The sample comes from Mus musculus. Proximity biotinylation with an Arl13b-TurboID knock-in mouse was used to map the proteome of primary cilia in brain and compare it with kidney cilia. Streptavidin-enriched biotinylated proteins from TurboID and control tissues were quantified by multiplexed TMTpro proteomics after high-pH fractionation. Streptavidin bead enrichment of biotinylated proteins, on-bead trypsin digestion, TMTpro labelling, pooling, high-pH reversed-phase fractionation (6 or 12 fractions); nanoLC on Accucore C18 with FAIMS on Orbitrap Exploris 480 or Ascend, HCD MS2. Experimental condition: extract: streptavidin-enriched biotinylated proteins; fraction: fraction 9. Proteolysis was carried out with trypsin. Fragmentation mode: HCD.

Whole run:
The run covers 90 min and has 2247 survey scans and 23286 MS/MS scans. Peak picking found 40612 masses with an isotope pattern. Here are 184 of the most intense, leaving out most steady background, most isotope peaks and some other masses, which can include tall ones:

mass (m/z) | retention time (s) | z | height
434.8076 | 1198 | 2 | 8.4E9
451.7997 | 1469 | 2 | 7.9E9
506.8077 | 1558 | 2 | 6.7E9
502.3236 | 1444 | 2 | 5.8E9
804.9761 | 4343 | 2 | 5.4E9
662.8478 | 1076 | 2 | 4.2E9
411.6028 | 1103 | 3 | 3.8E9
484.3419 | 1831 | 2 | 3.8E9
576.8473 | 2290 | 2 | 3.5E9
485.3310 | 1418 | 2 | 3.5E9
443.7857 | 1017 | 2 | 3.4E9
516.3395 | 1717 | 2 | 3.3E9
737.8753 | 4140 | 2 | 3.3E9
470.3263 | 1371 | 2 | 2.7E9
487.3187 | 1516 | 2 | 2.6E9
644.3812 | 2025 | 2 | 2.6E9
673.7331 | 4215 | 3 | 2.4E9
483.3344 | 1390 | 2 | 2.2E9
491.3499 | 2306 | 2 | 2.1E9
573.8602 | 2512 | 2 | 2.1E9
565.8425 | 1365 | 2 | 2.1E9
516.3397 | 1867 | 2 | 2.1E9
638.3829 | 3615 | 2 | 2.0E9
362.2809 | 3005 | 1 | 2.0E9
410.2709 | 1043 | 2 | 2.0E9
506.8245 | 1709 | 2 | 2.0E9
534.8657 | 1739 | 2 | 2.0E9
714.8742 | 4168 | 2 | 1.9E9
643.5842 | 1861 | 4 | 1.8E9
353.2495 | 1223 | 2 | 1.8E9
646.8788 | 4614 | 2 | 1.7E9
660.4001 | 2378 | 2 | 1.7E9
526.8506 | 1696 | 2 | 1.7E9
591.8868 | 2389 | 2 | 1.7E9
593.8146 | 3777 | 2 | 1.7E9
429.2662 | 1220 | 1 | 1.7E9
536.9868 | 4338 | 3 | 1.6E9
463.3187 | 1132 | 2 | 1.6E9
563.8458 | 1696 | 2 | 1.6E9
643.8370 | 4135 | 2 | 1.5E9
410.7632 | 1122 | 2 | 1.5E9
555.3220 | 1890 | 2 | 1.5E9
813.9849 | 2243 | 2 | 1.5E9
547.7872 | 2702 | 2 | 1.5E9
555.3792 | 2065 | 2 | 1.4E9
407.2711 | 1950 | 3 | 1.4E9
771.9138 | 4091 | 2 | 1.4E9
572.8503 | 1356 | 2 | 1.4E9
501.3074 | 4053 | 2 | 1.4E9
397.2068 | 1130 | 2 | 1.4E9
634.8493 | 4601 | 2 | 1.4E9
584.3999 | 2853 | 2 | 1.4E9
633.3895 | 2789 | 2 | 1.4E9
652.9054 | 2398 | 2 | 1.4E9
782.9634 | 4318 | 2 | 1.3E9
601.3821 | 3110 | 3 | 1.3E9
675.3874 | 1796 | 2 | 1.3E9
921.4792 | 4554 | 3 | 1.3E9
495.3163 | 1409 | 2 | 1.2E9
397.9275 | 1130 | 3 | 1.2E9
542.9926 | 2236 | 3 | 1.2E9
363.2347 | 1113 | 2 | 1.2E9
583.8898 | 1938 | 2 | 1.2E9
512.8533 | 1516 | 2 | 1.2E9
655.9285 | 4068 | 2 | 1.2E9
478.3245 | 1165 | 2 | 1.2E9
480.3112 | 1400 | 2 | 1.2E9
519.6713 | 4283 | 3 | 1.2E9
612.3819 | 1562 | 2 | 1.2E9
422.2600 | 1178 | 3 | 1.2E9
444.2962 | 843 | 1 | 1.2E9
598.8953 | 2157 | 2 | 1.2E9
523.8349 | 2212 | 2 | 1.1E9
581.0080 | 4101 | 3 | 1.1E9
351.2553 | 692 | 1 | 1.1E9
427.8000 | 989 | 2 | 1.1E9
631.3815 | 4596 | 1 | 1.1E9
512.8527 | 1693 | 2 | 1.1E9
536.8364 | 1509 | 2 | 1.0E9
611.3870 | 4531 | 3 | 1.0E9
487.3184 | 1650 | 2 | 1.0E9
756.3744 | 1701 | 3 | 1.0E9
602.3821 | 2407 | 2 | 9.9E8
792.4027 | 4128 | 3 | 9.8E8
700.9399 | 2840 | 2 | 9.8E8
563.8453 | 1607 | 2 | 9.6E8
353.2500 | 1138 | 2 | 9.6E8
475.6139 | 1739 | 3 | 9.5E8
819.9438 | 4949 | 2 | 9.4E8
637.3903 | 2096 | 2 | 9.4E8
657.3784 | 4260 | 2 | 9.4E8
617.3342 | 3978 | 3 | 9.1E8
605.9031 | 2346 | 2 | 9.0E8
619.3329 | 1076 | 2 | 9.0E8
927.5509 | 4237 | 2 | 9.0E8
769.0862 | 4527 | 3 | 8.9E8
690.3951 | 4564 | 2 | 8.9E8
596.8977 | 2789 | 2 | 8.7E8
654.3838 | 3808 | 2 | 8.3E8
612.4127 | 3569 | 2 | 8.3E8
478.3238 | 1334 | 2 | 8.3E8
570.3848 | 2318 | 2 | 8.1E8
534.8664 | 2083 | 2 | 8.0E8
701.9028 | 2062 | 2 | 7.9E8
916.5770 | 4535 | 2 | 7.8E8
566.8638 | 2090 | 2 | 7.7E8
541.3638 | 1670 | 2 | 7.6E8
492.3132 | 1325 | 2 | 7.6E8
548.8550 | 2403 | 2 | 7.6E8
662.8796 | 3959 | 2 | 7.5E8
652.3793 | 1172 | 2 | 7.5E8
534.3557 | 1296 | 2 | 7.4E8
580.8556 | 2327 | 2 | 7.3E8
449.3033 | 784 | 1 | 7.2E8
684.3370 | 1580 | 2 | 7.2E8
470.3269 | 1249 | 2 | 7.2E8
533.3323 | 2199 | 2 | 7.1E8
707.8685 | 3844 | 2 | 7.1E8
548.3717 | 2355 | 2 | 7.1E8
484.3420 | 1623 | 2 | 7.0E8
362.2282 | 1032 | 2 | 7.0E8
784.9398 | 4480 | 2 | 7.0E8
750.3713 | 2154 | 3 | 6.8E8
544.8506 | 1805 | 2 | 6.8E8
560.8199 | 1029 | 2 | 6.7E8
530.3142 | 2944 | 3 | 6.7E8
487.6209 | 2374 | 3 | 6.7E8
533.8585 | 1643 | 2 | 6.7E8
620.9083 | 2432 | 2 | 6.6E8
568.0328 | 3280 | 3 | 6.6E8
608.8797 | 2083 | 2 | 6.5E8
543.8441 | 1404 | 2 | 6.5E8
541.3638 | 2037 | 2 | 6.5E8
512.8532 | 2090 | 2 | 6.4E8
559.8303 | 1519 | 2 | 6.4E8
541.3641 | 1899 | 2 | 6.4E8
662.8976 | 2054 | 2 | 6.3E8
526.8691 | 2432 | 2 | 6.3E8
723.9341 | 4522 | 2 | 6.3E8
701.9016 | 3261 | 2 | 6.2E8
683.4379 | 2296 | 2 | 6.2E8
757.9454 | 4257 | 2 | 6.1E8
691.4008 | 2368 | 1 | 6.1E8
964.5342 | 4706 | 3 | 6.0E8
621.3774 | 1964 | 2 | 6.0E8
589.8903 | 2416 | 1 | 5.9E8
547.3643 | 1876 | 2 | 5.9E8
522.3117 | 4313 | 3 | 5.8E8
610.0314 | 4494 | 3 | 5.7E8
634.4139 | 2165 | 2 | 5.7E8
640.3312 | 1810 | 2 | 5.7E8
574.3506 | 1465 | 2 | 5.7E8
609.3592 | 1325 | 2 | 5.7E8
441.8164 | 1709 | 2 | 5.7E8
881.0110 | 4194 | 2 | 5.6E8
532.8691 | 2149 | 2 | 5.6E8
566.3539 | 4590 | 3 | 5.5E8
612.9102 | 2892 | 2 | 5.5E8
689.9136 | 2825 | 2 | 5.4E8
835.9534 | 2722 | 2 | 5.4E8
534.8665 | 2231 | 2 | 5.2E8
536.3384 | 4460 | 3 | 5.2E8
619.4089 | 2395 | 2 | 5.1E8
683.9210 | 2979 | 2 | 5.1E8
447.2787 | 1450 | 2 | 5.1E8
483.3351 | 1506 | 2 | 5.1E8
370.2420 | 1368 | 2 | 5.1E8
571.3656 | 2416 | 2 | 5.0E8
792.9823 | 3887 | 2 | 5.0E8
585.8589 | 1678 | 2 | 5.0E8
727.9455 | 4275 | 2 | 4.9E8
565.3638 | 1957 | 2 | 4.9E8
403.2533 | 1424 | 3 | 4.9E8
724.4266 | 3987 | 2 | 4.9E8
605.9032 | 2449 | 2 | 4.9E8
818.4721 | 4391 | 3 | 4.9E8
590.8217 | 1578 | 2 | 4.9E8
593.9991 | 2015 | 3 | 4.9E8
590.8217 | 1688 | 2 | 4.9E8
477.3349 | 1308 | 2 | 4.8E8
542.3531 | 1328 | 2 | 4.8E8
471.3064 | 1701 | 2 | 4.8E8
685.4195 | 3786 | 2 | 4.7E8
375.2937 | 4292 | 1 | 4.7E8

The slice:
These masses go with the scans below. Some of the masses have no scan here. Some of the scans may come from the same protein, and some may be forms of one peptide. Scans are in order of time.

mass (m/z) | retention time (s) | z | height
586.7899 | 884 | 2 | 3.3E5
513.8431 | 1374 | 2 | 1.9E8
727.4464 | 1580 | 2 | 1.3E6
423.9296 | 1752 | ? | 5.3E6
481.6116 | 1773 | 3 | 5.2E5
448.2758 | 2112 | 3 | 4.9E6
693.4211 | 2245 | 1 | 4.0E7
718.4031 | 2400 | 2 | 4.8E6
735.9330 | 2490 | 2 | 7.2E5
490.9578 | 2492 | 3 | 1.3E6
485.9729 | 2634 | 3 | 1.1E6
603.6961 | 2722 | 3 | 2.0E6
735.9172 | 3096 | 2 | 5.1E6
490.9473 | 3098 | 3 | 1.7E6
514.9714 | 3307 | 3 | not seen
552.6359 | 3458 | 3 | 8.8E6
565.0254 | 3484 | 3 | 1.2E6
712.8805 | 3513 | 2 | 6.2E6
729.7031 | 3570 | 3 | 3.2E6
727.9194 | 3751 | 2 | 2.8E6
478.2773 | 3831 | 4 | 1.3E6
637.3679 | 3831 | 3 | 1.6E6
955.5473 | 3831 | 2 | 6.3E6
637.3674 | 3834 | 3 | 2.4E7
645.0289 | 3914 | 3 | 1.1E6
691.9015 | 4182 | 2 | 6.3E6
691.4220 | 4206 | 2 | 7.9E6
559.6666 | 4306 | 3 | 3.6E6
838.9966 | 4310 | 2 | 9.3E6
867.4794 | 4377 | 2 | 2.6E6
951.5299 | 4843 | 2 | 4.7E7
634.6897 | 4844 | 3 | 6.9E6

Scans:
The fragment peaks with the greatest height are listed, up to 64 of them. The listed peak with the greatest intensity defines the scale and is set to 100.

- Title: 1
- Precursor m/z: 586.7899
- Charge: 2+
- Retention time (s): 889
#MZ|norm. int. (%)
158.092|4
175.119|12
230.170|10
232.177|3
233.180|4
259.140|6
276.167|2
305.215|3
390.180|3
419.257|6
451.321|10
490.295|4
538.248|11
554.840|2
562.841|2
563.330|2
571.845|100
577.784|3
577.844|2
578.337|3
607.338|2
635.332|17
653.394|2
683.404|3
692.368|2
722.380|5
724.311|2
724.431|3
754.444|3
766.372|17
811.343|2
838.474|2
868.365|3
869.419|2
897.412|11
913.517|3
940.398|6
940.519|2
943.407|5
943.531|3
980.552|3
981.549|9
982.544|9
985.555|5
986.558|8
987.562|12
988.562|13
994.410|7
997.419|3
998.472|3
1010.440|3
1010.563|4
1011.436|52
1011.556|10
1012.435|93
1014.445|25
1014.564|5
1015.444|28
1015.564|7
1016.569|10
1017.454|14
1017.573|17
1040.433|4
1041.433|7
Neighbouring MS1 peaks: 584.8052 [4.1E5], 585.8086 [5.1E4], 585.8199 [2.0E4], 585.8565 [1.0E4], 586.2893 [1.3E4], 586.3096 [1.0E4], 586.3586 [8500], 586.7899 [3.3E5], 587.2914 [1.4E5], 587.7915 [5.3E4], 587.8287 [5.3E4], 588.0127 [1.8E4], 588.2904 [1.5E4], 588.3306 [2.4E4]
Labelled peaks:
175.119 → y1
276.167 → y2
538.248 → y4
724.311 → y6
811.343 → y7
635.332 → b4
766.372 → b5
897.412 → b6
158.092 → y1-17
259.140 → y2-17
390.180 → y3-17
607.338 → a4
869.419 → a6
577.784 → precursor-18^2+
305.215 → tag ion
Best hit: [+304.2071]-GSGEMMTR 90%

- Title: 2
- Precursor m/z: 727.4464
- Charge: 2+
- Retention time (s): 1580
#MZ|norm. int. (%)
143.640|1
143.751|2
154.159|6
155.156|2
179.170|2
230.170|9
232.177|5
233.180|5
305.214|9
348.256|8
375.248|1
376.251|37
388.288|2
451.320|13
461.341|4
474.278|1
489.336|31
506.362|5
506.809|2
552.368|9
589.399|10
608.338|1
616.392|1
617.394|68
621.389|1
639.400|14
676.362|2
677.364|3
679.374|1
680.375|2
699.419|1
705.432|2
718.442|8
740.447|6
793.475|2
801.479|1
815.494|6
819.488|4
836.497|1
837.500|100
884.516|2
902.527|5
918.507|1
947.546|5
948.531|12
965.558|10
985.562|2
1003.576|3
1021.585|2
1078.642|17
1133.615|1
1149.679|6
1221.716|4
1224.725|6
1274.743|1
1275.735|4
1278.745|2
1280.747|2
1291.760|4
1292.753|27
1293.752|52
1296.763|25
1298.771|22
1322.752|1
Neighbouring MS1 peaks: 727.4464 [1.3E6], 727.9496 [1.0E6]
Labelled peaks:
451.320 → y1
552.368 → y2
639.400 → y3
740.447 → y4
837.500 → y5
965.558 → y6
1078.642 → y7
376.251 → b1
489.336 → b2
617.394 → b3
815.494 → b5
902.527 → b6
1003.576 → b7
621.389 → y3-18
819.488 → y5-18
947.546 → y6-18
948.531 → y6-17
474.278 → y6-18^2+
884.516 → b6-18
985.562 → b7-18
348.256 → a1
461.341 → a2
589.399 → a3
718.442 → precursor-18^2+
305.214 → tag ion
Best hit: [+304.2071]-ALQPTSTK[+304.2071] 99%

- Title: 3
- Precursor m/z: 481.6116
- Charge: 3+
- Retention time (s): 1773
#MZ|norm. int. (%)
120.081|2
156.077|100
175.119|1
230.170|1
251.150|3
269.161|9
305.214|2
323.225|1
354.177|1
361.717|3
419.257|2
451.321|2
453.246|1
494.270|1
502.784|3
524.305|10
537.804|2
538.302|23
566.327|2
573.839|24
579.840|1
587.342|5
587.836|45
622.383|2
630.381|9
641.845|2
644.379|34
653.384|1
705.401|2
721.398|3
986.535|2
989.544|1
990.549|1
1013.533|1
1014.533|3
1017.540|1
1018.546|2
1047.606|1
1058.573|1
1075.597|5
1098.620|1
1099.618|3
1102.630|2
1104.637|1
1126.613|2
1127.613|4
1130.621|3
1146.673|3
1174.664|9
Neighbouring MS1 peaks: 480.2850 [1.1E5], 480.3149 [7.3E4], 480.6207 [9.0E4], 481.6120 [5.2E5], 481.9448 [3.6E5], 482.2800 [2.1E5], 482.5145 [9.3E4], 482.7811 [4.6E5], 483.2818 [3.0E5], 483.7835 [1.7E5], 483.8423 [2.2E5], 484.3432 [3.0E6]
Labelled peaks:
156.077 → y1
269.161 → y2
721.398 → y8
419.257 → b1
566.327 → b2
361.717 → b3^2+
502.784 → b7^2+
1075.597 → b8
538.302 → b8^2+
1174.664 → b9
587.836 → b9^2+
644.379 → b10^2+
251.150 → y2-18
705.401 → b3-17
494.270 → b7-17^2+
1058.573 → b8-17
1047.606 → a8
1146.673 → a9
354.177 → internal PAGGA
453.246 → internal PAGGAV
120.081 → imm F
305.214 → tag ion
Best hit: [+304.2071]-NFRPAGGAVLH 99%

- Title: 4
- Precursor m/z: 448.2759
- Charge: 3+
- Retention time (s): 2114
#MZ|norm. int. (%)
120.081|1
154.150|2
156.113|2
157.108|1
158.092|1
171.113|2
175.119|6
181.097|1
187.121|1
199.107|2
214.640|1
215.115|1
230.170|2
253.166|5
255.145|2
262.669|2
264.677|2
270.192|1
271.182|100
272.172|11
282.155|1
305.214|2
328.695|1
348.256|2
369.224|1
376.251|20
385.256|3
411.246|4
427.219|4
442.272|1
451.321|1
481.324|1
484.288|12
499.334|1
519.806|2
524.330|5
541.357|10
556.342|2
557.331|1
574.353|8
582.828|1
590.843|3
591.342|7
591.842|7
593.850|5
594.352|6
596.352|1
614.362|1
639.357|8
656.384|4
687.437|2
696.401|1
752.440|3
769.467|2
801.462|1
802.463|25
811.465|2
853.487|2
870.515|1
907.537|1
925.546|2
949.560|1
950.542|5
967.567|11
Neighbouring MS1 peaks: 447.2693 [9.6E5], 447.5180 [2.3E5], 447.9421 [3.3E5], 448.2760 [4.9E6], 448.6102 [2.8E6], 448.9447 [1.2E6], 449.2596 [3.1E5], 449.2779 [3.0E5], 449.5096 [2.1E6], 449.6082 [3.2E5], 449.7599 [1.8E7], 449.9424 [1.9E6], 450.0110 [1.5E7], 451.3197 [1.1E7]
Labelled peaks:
175.119 → y1
272.172 → y2
214.640 → y3^2+
541.357 → y4
271.182 → y4^2+
656.384 → y5
328.695 → y5^2+
769.467 → y6
870.515 → y7
967.567 → y8
484.288 → y8^2+
376.251 → b1
574.353 → b3
687.437 → b4
802.463 → b5
157.108 → y1-18
158.092 → y1-17
255.145 → y2-17
411.246 → y3-17
524.330 → y4-17
262.669 → y4-17^2+
639.357 → y5-17
752.440 → y6-17
853.487 → y7-17
949.560 → y8-18
950.542 → y8-17
556.342 → b3-18
348.256 → a1
442.272 → precursor-18^3+
171.113 → internal PT-28
181.097 → internal PT-18
199.107 → internal PT
270.192 → internal IR
427.219 → internal PTID
696.401 → internal PTIDIR
305.214 → tag ion
Best hit: [+304.2071]-APTIDIRPR 99%

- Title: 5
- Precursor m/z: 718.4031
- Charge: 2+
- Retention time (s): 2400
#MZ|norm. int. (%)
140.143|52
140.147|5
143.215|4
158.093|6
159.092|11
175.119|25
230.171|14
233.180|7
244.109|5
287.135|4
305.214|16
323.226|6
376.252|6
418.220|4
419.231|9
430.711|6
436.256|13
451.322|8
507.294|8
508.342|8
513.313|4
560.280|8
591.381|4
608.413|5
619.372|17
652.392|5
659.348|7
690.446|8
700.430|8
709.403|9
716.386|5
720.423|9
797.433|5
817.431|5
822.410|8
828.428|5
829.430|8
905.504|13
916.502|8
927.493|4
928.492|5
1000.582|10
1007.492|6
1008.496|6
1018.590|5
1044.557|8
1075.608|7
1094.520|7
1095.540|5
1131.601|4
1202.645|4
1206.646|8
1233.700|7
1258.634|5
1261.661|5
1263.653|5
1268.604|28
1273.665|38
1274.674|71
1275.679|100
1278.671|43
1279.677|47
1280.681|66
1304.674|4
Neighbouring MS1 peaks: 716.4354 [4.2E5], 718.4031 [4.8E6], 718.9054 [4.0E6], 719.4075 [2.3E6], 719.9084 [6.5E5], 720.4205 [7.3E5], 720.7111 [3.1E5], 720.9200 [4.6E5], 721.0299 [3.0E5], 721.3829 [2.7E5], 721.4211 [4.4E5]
Labelled peaks:
175.119 → y1
418.220 → y3
716.386 → y6
817.431 → y7
916.502 → y8
1044.557 → y9
619.372 → b3
720.423 → b4
905.504 → b6
1018.590 → b7
1075.608 → b8
158.093 → y1-17
1000.582 → b7-18
591.381 → a3
709.403 → precursor-18^2+
159.092 → imm W
305.214 → tag ion
Best hit: [+304.2071]-SQVTGQIGWR 99%

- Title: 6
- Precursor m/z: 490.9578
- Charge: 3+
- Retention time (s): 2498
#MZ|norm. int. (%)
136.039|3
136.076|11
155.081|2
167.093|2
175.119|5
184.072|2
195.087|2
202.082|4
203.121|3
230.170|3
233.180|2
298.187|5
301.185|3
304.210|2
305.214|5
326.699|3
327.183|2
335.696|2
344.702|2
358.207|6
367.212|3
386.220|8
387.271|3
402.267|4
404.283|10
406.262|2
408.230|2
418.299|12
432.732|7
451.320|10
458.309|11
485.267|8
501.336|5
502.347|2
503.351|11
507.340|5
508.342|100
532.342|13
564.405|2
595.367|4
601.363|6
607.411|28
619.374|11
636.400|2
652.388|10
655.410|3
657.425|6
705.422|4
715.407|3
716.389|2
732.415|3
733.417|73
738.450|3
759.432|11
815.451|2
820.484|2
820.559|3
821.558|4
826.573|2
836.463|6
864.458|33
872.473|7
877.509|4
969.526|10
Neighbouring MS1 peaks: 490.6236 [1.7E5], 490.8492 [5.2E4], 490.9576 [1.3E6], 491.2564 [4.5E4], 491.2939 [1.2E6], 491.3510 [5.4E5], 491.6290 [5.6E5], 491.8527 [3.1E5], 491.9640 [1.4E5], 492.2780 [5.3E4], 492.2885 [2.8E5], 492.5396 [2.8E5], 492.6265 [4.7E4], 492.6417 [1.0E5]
Labelled peaks:
451.320 → y1
508.342 → y2
607.411 → y3
304.210 → y3^2+
738.450 → y4
418.299 → b1
532.342 → b2
619.374 → b3
733.417 → b4
864.458 → b5
601.363 → b3-18
715.407 → b4-18
716.389 → b4-17
705.422 → a4
836.463 → a5
184.072 → internal NS-18
202.082 → internal NS
305.214 → tag ion
Best hit: [+304.2071]-LNSNMVGK[+304.2071] 99%

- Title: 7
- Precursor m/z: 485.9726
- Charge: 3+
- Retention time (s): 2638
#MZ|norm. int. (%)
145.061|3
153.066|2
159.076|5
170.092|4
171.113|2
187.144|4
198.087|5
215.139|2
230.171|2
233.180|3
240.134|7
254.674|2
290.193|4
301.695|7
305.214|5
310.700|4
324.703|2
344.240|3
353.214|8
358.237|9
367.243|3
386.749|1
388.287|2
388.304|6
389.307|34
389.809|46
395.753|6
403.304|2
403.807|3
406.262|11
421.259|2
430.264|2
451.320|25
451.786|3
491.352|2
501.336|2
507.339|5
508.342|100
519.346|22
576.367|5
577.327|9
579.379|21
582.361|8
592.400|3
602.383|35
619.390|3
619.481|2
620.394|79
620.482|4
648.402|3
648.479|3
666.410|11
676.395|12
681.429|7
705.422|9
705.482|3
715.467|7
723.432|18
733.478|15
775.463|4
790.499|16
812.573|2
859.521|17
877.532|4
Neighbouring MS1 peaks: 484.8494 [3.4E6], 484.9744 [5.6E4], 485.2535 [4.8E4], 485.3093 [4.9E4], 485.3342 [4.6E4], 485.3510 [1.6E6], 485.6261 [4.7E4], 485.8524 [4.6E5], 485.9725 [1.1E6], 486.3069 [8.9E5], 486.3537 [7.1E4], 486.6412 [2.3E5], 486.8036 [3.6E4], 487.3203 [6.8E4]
Labelled peaks:
451.320 → y1
508.342 → y2
254.674 → y2^2+
579.379 → y3
290.193 → y3^2+
666.410 → y4
723.432 → y5
406.262 → b1
519.346 → b2
620.394 → b3
733.478 → b4
790.499 → b5
877.532 → b6
648.402 → y4-18
324.703 → y4-18^2+
705.422 → y5-18
353.214 → y5-18^2+
501.336 → b2-18
602.383 → b3-18
715.467 → b4-18
859.521 → b6-18
491.352 → a2
592.400 → a3
705.482 → a4
145.061 → internal GS
159.076 → internal SA
171.113 → internal IG
187.144 → internal LT-28
215.139 → internal LT
305.214 → tag ion
Best hit: [+304.2071]-TLTIGSAGK[+304.2071] 50%; [+304.2071]-TITIGSAGK[+304.2071] 50%
The I/L forms fit the peaks equally well.

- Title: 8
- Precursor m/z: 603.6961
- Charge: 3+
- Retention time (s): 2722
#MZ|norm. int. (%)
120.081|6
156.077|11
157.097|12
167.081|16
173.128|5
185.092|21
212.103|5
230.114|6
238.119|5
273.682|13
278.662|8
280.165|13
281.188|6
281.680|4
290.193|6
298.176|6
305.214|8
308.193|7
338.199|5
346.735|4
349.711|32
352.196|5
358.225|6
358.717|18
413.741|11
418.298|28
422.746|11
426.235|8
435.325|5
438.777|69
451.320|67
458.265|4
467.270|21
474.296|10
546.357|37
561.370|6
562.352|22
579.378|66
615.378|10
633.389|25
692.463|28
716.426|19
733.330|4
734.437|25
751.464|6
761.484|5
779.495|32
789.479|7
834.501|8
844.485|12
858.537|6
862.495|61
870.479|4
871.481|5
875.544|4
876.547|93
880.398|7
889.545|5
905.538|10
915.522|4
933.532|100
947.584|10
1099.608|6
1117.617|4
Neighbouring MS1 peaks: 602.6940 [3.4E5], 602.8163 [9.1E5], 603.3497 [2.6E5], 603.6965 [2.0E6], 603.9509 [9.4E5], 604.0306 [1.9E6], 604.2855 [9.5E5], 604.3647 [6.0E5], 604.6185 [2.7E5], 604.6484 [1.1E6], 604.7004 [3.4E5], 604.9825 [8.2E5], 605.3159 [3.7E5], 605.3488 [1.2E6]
Labelled peaks:
451.320 → y1
579.378 → y2
290.193 → y2^2+
692.463 → y3
346.735 → y3^2+
779.495 → y4
876.547 → y5
438.777 → y5^2+
947.584 → y6
474.296 → y6^2+
418.298 → b1
546.357 → b2
633.389 → b3
734.437 → b4
862.495 → b5
933.532 → b6
1117.617 → b8
561.370 → y2-18
562.352 → y2-17
281.680 → y2-17^2+
761.484 → y4-18
858.537 → y5-18
615.378 → b3-18
716.426 → b4-18
844.485 → b5-18
915.522 → b6-18
1099.608 → b8-18
834.501 → a5
905.538 → a6
157.097 → internal PS-28
167.081 → internal PS-18
185.092 → internal PS
212.103 → internal TQ-18
230.114 → internal TQ
280.165 → internal PSL-18
298.176 → internal PSL
426.235 → internal PSLQ
305.214 → tag ion
Best hit: [+304.2071]-LQSTQAPSLQK[+304.2071] 99%

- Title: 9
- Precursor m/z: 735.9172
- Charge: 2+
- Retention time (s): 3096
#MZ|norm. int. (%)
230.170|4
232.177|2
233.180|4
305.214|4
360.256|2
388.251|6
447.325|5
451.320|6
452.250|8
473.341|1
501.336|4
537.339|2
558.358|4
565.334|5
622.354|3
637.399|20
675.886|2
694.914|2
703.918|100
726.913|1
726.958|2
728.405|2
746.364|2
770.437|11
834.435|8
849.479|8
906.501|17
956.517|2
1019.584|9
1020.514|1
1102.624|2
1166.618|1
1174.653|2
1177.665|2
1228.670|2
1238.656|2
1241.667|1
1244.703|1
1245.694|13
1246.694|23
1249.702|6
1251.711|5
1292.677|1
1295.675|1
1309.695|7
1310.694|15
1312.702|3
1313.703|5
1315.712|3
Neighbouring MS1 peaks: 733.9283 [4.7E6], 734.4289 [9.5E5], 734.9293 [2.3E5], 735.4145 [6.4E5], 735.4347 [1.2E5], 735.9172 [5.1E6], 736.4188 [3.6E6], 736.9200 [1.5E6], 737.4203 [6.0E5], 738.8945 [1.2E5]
Labelled peaks:
451.320 → y1
637.399 → y2
849.479 → y4
906.501 → y5
1019.584 → y6
452.250 → b1
565.334 → b2
622.354 → b3
834.435 → b5
1020.514 → b6
501.336 → b2-64
558.358 → b3-64
770.437 → b5-64
956.517 → b6-64
537.339 → a2
703.918 → precursor-64^2+
726.913 → precursor-18^2+
305.214 → tag ion
Best hit: [+304.2071]-M[+15.9949]IGPDWK[+304.2071] 99%

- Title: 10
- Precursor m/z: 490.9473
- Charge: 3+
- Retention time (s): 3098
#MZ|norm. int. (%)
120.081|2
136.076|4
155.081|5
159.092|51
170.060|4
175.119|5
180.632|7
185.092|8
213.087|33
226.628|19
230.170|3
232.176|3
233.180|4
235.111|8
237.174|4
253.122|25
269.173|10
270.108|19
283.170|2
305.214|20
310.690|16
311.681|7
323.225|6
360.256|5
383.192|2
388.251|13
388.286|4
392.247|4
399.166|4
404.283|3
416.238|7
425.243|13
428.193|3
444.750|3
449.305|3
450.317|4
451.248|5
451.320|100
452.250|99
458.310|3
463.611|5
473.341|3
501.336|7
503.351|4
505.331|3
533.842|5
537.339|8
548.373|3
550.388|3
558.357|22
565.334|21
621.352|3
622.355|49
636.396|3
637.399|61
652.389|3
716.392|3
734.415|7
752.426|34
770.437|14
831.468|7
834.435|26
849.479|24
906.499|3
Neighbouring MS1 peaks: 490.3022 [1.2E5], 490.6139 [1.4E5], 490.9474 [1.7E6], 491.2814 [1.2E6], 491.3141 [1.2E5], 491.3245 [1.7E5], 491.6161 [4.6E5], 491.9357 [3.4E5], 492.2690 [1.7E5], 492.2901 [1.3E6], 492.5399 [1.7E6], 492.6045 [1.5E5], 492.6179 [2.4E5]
Same neutral mass as scan 9, at another charge and at about the same time. Recurring here: that scan's b1, b2, b3, b5, y1, y2, y4 and y5.
Labelled peaks:
451.320 → y1
637.399 → y2
752.426 → y3
849.479 → y4
425.243 → y4^2+
906.499 → y5
452.250 → b1
565.334 → b2
622.355 → b3
834.435 → b5
310.690 → y2-17^2+
734.415 → y3-18
831.468 → y4-18
416.238 → y4-18^2+
444.750 → y5-18^2+
501.336 → b2-64
558.357 → b3-64
770.437 → b5-64
537.339 → a2
155.081 → internal GP
185.092 → internal PD-28
213.087 → internal PD
270.108 → internal GPD
383.192 → internal IGPD
399.166 → internal PDW
159.092 → imm W
305.214 → tag ion
Best hit: [+304.2071]-M[+15.9949]IGPDWK[+304.2071] 99%

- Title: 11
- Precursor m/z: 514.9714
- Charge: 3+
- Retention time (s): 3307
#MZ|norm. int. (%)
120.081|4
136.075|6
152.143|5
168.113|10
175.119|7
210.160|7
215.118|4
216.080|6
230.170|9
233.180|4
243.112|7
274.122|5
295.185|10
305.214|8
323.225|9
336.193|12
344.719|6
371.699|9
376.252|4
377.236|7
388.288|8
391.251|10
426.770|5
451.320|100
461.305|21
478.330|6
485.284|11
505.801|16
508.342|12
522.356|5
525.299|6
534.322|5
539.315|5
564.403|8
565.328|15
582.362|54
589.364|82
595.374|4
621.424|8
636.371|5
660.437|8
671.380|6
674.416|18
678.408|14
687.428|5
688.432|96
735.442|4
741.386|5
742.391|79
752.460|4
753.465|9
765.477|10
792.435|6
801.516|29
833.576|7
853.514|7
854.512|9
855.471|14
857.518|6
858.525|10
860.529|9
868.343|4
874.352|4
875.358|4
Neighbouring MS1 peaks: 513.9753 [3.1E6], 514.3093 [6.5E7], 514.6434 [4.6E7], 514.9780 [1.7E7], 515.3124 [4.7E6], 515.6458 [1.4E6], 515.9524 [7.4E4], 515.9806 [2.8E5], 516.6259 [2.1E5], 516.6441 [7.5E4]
Labelled peaks:
451.320 → y1
582.362 → y2
742.391 → y3
371.699 → y3^2+
855.471 → y4
461.305 → b2
589.364 → b3
688.432 → b4
801.516 → b5
660.437 → a4
274.122 → internal IC[+57.0215]
305.214 → tag ion
Best hit: [+304.2071]-GVQVIC[+57.0215]MK[+304.2071] 99%

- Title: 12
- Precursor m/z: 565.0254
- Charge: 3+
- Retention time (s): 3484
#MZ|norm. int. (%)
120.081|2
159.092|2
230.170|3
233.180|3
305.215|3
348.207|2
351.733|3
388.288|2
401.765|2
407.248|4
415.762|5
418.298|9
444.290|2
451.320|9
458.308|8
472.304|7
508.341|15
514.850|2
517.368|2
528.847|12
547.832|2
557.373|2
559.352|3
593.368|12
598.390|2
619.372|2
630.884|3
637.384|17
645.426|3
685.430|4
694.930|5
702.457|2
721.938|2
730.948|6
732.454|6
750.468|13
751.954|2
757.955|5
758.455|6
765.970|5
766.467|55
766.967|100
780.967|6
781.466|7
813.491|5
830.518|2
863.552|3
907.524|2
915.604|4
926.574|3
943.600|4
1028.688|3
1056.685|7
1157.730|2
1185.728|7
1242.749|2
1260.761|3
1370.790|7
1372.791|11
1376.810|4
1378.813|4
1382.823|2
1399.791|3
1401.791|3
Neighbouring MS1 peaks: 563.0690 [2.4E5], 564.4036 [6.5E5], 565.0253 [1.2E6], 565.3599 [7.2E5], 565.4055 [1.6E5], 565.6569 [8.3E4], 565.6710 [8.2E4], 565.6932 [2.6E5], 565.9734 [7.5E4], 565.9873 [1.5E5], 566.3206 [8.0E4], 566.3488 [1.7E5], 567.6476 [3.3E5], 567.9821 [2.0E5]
Labelled peaks:
451.320 → y1
508.341 → y2
637.384 → y3
750.468 → y4
863.552 → y5
702.457 → b3
351.733 → b3^2+
830.518 → b4
415.762 → b4^2+
943.600 → b5
472.304 → b5^2+
1056.685 → b6
528.847 → b6^2+
1185.728 → b7
593.368 → b7^2+
1242.749 → b8
619.372 → y3-18
732.454 → y4-18
557.373 → b2-17
685.430 → b3-17
813.491 → b4-17
407.248 → b4-17^2+
926.574 → b5-17
915.604 → a5
1028.688 → a6
1157.730 → a7
559.352 → precursor-17^3+
305.215 → tag ion
Best hit: [+304.2071]-RIQQIIEGK[+304.2071] 99%

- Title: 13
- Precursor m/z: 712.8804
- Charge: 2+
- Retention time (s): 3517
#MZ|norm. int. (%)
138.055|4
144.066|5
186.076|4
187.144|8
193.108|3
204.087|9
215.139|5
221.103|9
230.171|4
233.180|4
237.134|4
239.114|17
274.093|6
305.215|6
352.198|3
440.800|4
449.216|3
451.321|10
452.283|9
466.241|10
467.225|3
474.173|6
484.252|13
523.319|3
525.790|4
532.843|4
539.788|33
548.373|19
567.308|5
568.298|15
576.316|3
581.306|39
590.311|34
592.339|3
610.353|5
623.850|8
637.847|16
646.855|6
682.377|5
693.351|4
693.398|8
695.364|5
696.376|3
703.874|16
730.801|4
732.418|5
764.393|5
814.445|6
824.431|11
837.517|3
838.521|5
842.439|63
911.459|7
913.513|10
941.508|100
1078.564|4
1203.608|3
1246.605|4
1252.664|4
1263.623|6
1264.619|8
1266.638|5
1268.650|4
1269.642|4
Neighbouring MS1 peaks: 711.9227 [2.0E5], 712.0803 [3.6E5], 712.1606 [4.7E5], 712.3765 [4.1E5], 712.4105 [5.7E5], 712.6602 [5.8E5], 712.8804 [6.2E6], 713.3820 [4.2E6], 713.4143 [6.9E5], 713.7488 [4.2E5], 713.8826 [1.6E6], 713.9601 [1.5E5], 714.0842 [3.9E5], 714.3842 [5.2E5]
Labelled peaks:
484.252 → y4
452.283 → b1
523.319 → b2
610.353 → b3
842.439 → b5
941.508 → b6
1078.564 → b7
539.788 → b7^2+
590.311 → b8^2+
646.855 → b9^2+
466.241 → y4-18
467.225 → y4-17
592.339 → b3-18
824.431 → b5-18
581.306 → b8-18^2+
637.847 → b9-18^2+
814.445 → a5
913.513 → a6
703.874 → precursor-18^2+
187.144 → internal TL-28
215.139 → internal TL
221.103 → internal HT-18
237.134 → internal VH
239.114 → internal HT
352.198 → internal HTL
305.215 → tag ion
Best hit: [+304.2071]-FASTMVHTLN 99%

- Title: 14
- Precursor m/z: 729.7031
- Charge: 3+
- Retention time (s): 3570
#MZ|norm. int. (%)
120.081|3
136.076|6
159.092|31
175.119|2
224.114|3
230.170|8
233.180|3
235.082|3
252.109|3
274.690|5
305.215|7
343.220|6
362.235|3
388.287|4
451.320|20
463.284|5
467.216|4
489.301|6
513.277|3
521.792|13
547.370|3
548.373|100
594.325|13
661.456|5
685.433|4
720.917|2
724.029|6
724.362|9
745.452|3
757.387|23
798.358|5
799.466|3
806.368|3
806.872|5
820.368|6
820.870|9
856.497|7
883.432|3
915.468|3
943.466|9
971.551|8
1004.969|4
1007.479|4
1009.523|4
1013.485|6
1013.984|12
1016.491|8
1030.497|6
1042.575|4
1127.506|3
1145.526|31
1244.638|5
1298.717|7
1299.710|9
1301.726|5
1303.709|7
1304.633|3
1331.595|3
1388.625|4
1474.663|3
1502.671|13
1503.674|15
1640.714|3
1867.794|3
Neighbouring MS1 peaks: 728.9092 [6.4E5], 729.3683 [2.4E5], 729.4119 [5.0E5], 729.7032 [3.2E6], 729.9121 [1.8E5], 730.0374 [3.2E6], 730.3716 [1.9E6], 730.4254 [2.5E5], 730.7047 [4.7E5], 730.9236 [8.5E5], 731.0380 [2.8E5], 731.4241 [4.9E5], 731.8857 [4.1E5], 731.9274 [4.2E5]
Labelled peaks:
451.320 → y1
548.373 → y2
274.690 → y2^2+
685.433 → y3
343.220 → y3^2+
856.497 → y5
1042.575 → y6
521.792 → y6^2+
1244.638 → y8
362.235 → b1
463.284 → b2
594.325 → b3
757.387 → b4
943.466 → b5
1030.497 → b6
1145.526 → b7
1331.595 → b8
1388.625 → b9
1502.671 → b10
820.368 → b11^2+
513.277 → y6-17^2+
1127.506 → b7-18
915.468 → a5
724.029 → precursor-17^3+
224.114 → internal NH-28
252.109 → internal NH
136.076 → imm Y
159.092 → imm W
305.215 → tag ion
724.362 → precursor-17^3+ isotope
820.870 → b11^2+ isotope
1503.674 → b10 isotope
Best hit: [+304.2071]-GTMYWSDWGNHPK[+304.2071] 99%

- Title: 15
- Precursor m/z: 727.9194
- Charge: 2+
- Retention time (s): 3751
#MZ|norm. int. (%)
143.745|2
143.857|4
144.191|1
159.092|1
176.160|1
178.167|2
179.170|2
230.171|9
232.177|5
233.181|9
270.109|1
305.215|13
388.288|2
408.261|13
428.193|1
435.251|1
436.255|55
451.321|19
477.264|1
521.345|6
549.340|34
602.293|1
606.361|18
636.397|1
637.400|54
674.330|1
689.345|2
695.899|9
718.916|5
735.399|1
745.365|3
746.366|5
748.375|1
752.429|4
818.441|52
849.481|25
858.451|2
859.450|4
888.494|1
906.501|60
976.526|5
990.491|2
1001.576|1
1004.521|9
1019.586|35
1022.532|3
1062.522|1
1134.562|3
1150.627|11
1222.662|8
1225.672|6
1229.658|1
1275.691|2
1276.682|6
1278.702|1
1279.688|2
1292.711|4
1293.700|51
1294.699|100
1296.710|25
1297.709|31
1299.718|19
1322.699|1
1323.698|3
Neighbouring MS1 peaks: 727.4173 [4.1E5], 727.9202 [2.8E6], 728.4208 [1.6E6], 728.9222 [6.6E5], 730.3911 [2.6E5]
Relative to scan 9, this peptide measures about 16.00 Da lighter. The peaks in common include that scan's y1, y2, y4, y5 and y6. Moved by the same mass: scan 9's b1 to 436.255, b2 to 549.340, b3 to 606.361, b5 to 818.441, b6 to 1004.521.
Labelled peaks:
451.321 → y1
637.400 → y2
752.429 → y3
849.481 → y4
906.501 → y5
1019.586 → y6
436.255 → b1
549.340 → b2
606.361 → b3
818.441 → b5
1004.521 → b6
735.399 → y3-17
888.494 → y5-18
1001.576 → y6-18
408.261 → a1
521.345 → a2
976.526 → a6
718.916 → precursor-18^2+
270.109 → internal GPD
159.092 → imm W
305.215 → tag ion
Best hit: [+304.2071]-MIGPDWK[+304.2071] 99%

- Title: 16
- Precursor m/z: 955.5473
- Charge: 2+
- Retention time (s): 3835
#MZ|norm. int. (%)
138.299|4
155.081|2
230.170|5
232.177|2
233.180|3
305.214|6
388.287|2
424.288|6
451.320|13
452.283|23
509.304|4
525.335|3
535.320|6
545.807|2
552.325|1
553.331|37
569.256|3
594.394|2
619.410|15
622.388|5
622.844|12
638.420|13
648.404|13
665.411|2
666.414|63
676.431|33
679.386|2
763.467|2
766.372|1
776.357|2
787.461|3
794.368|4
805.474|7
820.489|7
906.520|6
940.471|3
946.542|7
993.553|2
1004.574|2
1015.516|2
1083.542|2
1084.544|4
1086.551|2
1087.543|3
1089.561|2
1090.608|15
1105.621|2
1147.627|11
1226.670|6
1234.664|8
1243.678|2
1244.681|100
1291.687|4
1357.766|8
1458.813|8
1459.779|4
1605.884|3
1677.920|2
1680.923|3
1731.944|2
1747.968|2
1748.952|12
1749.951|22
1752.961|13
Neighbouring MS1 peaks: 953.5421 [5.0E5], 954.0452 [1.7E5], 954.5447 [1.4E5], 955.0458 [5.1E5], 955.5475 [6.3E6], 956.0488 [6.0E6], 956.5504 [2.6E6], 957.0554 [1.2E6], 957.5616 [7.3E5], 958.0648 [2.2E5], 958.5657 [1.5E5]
Labelled peaks:
451.320 → y1
619.410 → y3
676.431 → y4
805.474 → y5
906.520 → y6
993.553 → y7
1090.608 → y8
545.807 → y8^2+
1147.627 → y9
1244.681 → y10
622.844 → y10^2+
1357.766 → y11
679.386 → y11^2+
1458.813 → y12
452.283 → b1
553.331 → b2
666.414 → b3
763.467 → b4
820.489 → b5
1004.574 → b7
1105.621 → b8
1234.664 → b9
1291.687 → b10
1459.779 → b12
787.461 → y5-18
1226.670 → y10-18
535.320 → b2-18
648.404 → b3-18
424.288 → a1
525.335 → a2
638.420 → a3
946.542 → precursor-18^2+
155.081 → internal PG
569.256 → internal PGPSTE
305.214 → tag ion
Best hit: [+304.2071]-FTLPGPSTEGPAK[+304.2071] 99%

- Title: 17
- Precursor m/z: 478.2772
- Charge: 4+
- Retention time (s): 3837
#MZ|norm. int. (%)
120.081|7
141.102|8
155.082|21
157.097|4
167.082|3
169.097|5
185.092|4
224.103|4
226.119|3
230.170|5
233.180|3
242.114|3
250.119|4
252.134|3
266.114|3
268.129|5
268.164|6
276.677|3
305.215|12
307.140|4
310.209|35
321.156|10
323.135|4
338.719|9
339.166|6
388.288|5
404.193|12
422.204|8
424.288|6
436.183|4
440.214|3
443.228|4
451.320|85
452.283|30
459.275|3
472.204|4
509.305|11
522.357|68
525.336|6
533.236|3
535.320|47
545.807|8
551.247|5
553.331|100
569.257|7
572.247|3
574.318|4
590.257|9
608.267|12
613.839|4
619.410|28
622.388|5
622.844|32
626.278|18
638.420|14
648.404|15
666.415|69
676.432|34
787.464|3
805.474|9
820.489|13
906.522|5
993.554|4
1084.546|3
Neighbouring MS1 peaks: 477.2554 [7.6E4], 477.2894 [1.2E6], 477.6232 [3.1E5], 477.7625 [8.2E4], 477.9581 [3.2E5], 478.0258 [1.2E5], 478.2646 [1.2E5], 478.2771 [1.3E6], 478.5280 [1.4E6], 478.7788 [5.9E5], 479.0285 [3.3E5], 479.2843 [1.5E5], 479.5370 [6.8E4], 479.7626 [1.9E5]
The same neutral mass as scan 16, in a different charge state and at about the same time. Recurring here: scan 16's y1, y3, y4, y5, y6, y7, y8^2+ and y10^2+.
Labelled peaks:
451.320 → y1
522.357 → y2
619.410 → y3
310.209 → y3^2+
676.432 → y4
338.719 → y4^2+
805.474 → y5
906.522 → y6
993.554 → y7
545.807 → y8^2+
574.318 → y9^2+
622.844 → y10^2+
452.283 → b1
553.331 → b2
666.415 → b3
820.489 → b5
787.464 → y5-18
613.839 → y10-18^2+
535.320 → b2-18
648.404 → b3-18
424.288 → a1
525.336 → a2
638.420 → a3
141.102 → internal PA-28
155.082 → internal PG
157.097 → internal PS-28
167.082 → internal PS-18
169.097 → internal PA
185.092 → internal PS
224.103 → internal GPS-18
226.119 → internal GPA
242.114 → internal GPS
252.134 → internal PGP
268.164 → internal LPG
339.166 → internal PGPS
440.214 → internal PGPST
472.204 → internal PSTEG
569.257 → internal PGPSTE
120.081 → imm F
305.215 → tag ion
Best hit: [+304.2071]-FTLPGPSTEGPAK[+304.2071] 99%

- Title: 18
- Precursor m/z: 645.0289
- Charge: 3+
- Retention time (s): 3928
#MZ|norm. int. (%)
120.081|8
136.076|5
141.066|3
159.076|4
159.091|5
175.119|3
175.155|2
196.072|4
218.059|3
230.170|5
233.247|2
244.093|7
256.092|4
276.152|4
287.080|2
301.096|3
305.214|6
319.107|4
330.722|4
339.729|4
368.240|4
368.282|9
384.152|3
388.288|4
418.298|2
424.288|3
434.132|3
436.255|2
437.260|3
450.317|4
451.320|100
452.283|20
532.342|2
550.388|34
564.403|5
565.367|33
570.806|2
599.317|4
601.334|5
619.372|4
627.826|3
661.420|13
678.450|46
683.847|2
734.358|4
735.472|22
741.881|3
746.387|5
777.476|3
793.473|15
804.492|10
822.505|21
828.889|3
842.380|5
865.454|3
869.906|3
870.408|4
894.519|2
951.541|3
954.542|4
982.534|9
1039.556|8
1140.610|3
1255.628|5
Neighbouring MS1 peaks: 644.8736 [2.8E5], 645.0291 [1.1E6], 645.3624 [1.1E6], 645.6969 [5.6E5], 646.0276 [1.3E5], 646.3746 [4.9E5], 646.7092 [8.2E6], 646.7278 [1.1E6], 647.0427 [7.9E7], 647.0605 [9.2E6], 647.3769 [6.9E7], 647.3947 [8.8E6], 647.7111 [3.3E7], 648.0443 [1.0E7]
Labelled peaks:
451.320 → y1
550.388 → y2
339.729 → y3^2+
793.473 → y4
894.519 → y5
951.541 → y6
452.283 → b1
565.367 → b2
678.450 → b3
735.472 → b4
822.505 → b5
982.534 → b6
1039.556 → b7
1140.610 → b8
1255.628 → b9
661.420 → y3-17
804.492 → b5-18
424.288 → a1
954.542 → a6
141.066 → internal GT-18
159.076 → internal GT
218.059 → internal C[+57.0215]G
244.093 → internal DQ
301.096 → internal C[+57.0215]GT-18
319.107 → internal C[+57.0215]GT
434.132 → internal C[+57.0215]GTD
120.081 → imm F
305.214 → tag ion
Best hit: [+304.2071]-FILGSC[+57.0215]GTDQVK[+304.2071] 99%

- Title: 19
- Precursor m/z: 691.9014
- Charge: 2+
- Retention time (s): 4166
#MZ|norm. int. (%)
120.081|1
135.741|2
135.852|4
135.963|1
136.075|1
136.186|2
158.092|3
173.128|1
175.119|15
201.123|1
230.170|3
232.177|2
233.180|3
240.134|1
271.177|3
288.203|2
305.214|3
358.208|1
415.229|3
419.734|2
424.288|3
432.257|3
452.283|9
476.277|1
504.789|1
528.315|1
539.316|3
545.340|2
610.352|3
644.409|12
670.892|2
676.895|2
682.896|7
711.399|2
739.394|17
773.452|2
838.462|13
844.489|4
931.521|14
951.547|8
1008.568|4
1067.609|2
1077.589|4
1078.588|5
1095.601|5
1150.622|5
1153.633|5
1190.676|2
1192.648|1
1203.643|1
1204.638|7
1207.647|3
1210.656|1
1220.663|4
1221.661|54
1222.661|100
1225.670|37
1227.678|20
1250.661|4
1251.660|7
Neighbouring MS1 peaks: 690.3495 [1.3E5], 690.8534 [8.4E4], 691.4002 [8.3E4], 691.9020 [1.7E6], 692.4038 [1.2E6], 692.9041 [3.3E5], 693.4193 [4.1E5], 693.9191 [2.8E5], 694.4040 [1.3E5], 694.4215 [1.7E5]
Labelled peaks:
175.119 → y1
288.203 → y2
432.257 → y4
545.340 → y5
644.409 → y6
773.452 → y7
844.489 → y8
931.521 → y9
452.283 → b1
539.316 → b2
610.352 → b3
739.394 → b4
838.462 → b5
951.547 → b6
1008.568 → b7
1095.601 → b8
158.092 → y1-17
271.177 → y2-17
358.208 → y3-17
415.229 → y4-17
528.315 → y5-17
1077.589 → b8-18
1190.676 → b9-18
424.288 → a1
711.399 → a4
1067.609 → a8
682.896 → precursor-18^2+
120.081 → imm F
305.214 → tag ion
Best hit: [+304.2071]-FSAEVLGSLR 99%

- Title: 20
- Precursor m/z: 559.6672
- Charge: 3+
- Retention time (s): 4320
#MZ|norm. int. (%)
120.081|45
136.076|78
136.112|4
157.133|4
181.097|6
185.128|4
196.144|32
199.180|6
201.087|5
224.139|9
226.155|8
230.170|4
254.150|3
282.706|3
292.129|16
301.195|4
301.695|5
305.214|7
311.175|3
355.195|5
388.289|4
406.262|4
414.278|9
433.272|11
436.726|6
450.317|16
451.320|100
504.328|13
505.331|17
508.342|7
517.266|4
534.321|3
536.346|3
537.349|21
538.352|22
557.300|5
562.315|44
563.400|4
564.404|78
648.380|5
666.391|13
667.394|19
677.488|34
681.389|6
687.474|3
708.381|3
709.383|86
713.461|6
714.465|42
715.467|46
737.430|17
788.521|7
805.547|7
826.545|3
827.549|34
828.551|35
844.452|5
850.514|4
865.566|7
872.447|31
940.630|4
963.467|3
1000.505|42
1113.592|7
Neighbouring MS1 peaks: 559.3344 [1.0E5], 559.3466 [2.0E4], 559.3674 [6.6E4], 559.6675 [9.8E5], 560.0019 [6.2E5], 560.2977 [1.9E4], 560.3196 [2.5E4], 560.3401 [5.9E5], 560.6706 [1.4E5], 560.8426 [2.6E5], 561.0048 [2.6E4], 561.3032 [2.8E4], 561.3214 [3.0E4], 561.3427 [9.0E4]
Labelled peaks:
451.320 → y1
564.404 → y2
282.706 → y2^2+
677.488 → y3
805.547 → y4
433.272 → b1
562.315 → b2
709.383 → b3
872.447 → b4
1000.505 → b5
1113.592 → b6
788.521 → y4-17
534.321 → a2
681.389 → a3
844.452 → a4
292.129 → internal YQ
120.081 → imm F
136.076 → imm Y
305.214 → tag ion
Best hit: [+304.2071]-QEFYQLLK[+304.2071] 99%

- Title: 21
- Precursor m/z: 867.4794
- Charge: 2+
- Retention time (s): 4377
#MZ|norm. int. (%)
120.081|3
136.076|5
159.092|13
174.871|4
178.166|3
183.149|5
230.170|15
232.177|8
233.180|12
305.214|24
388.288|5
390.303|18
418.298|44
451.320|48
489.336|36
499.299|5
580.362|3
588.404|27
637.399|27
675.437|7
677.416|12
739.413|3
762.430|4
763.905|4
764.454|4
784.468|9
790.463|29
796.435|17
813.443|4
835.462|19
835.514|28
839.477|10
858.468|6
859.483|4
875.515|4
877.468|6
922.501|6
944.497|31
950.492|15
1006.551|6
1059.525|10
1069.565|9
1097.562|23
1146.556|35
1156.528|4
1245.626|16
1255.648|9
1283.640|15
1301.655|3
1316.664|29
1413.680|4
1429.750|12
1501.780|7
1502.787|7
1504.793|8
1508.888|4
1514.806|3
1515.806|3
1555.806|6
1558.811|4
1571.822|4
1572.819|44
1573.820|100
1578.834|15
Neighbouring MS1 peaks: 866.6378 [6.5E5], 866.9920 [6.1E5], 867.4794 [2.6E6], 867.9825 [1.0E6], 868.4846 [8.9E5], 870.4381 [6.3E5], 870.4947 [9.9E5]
Labelled peaks:
451.320 → y1
637.399 → y2
784.468 → y3
944.497 → y4
1059.525 → y5
1146.556 → y6
1245.626 → y7
1316.664 → y8
418.298 → b1
489.336 → b2
588.404 → b3
675.437 → b4
790.463 → b5
950.492 → b6
1097.562 → b7
1283.640 → b8
390.303 → a1
922.501 → a6
1069.565 → a7
1255.648 → a8
858.468 → precursor-18^2+
120.081 → imm F
159.092 → imm W
305.214 → tag ion
Best hit: [+304.2071]-LAVSDC[+57.0215]FWK[+304.2071] 99%

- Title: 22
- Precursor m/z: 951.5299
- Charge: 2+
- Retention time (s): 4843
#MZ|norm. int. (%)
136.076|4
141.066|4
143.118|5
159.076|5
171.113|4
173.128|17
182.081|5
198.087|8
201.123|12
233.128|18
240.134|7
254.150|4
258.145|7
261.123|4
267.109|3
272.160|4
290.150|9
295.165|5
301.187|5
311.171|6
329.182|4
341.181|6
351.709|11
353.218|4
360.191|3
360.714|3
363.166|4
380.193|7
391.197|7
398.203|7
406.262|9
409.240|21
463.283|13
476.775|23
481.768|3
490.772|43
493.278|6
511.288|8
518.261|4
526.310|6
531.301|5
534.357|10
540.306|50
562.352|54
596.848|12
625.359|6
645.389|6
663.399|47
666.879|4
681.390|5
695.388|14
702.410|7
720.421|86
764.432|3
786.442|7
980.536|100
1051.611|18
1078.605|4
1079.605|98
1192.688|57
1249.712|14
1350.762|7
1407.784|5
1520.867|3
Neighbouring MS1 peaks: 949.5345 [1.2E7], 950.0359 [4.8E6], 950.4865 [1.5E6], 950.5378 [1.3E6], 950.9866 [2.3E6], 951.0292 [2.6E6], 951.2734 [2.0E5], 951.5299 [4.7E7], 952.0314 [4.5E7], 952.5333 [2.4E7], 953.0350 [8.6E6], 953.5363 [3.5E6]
Labelled peaks:
182.081 → y1
295.165 → y2
406.262 → b1
463.283 → b2
562.352 → b3
663.399 → b4
720.421 → b5
980.536 → b7
1079.605 → b8
1192.688 → b9
1249.712 → b10
1350.762 → b11
1407.784 → b12
1520.867 → b13
645.389 → b4-18
702.410 → b5-18
534.357 → a3
1051.611 → a8
141.066 → internal TG-18
143.118 → internal LG-28
159.076 → internal TG
171.113 → internal LG
173.128 → internal VT-28
201.123 → internal VT
233.128 → internal PY-28
240.134 → internal GVT-18
254.150 → internal LGT-18
258.145 → internal GVT
261.123 → internal PY
272.160 → internal LGT
329.182 → internal LGTG
360.191 → internal PYV
136.076 → imm Y
Best hit: [+304.2071]-TGVTGPYVLGTGLSLY 99%

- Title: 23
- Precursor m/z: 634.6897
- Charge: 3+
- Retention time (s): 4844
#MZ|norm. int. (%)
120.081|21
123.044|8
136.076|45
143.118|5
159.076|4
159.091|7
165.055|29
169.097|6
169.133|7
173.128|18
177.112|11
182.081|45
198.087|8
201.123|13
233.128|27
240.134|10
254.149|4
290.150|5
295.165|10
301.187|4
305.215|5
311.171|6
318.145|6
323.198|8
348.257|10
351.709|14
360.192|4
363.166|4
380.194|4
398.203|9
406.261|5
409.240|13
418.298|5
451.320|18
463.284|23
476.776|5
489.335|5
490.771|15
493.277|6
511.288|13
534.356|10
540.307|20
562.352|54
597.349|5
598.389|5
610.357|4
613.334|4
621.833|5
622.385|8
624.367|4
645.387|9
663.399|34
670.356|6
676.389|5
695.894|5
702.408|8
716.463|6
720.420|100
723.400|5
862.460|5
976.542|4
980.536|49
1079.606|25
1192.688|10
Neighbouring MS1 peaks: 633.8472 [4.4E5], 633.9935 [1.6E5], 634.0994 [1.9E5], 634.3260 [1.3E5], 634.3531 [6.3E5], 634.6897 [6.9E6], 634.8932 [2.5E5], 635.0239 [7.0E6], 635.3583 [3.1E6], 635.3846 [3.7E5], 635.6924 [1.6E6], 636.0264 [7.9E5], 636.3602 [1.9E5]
The same neutral mass as scan 22, at another charge and at about the same time. The peaks in common include that scan's b3, b4, b5, b7, b8, b9, y1 and y2.
Labelled peaks:
182.081 → y1
295.165 → y2
406.261 → b1
463.284 → b2
562.352 → b3
663.399 → b4
720.420 → b5
980.536 → b7
1079.606 → b8
1192.688 → b9
645.387 → b4-18
702.408 → b5-18
534.356 → a3
159.076 → internal TG
173.128 → internal VT-28
201.123 → internal VT
318.145 → internal GPY
360.192 → internal PYV
136.076 → imm Y
305.215 → tag ion
Best hit: [+304.2071]-TGVTGPYVLGTGLSLY 99%

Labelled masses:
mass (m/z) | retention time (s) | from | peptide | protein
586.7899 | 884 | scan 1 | [+304.2071]-GSGEMMTR | Opa1
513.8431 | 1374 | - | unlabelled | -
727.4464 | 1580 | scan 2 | [+304.2071]-ALQPTSTK[+304.2071] | Rogdi
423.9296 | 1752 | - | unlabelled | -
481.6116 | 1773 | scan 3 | [+304.2071]-NFRPAGGAVLH | Rogdi
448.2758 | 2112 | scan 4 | [+304.2071]-APTIDIRPR | Gabrg2
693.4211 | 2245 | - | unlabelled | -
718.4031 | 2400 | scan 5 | [+304.2071]-SQVTGQIGWR | Ap2m1
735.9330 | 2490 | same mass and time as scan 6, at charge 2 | [+304.2071]-LNSNMVGK[+304.2071] | Gabrg2 (or a close relative)
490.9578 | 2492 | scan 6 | [+304.2071]-LNSNMVGK[+304.2071] | Gabrg2 (or a close relative)
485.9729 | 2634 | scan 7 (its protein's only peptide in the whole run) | [+304.2071]-TLTIGSAGK[+304.2071] (I or L uncertain) | Kyat1 (or a close relative) (rests on one peptide)
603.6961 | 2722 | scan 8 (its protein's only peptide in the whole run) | [+304.2071]-LQSTQAPSLQK[+304.2071] | Snx13 (rests on one peptide)
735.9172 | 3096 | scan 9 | [+304.2071]-M[+15.9949]IGPDWK[+304.2071] | Opa1
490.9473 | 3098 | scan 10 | [+304.2071]-M[+15.9949]IGPDWK[+304.2071] | Opa1
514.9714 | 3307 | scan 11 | [+304.2071]-GVQVIC[+57.0215]MK[+304.2071] | Ap2m1
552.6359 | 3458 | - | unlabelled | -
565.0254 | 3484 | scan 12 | [+304.2071]-RIQQIIEGK[+304.2071] | Opa1
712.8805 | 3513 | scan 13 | [+304.2071]-FASTMVHTLN | Vac14
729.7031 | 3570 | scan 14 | [+304.2071]-GTMYWSDWGNHPK[+304.2071] | Lrp1
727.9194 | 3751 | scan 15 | [+304.2071]-MIGPDWK[+304.2071] | Opa1
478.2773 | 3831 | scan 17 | [+304.2071]-FTLPGPSTEGPAK[+304.2071] | Rogdi
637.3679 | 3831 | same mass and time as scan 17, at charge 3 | [+304.2071]-FTLPGPSTEGPAK[+304.2071] | Rogdi
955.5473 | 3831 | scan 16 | [+304.2071]-FTLPGPSTEGPAK[+304.2071] | Rogdi
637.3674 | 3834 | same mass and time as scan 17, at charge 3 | [+304.2071]-FTLPGPSTEGPAK[+304.2071] | Rogdi
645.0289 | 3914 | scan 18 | [+304.2071]-FILGSC[+57.0215]GTDQVK[+304.2071] | Rogdi
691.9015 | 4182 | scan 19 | [+304.2071]-FSAEVLGSLR | Nlrx1
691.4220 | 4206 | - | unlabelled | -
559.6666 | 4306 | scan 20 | [+304.2071]-QEFYQLLK[+304.2071] | Ranbp6
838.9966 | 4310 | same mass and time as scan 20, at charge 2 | [+304.2071]-QEFYQLLK[+304.2071] | Ranbp6
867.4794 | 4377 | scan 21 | [+304.2071]-LAVSDC[+57.0215]FWK[+304.2071] | Opa1
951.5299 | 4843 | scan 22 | [+304.2071]-TGVTGPYVLGTGLSLY | Atp5pb
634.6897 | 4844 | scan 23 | [+304.2071]-TGVTGPYVLGTGLSLY | Atp5pb

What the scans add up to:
- Scans 1, 9, 10, 12, 15 and 21: 4 peptides of Dynamin-like GTPase OPA1, mitochondrial (Opa1, P58281). These scans cover residues 317-324, 481-489, 546-554 and 766-772 of its 960 residues.
- Scans 2, 3, 16, 17 and 18: 4 peptides of Protein rogdi homolog (Rogdi, Q3TDK6). These scans cover residues 45-57, 61-72 and 208-226 of its 287 residues.
- Scans 4 and 6: 2 peptides of Gamma-aminobutyric acid receptor subunit gamma-2 (Gabrg2, P22723). These scans cover residues 136-143 and 384-392 of its 474 residues. 1 of the peptides could also come from a close relative.
- Scans 5 and 11: 2 peptides of AP-2 complex subunit mu (Ap2m1, P84091). These scans cover residues 153-162 and 332-339 of its 435 residues.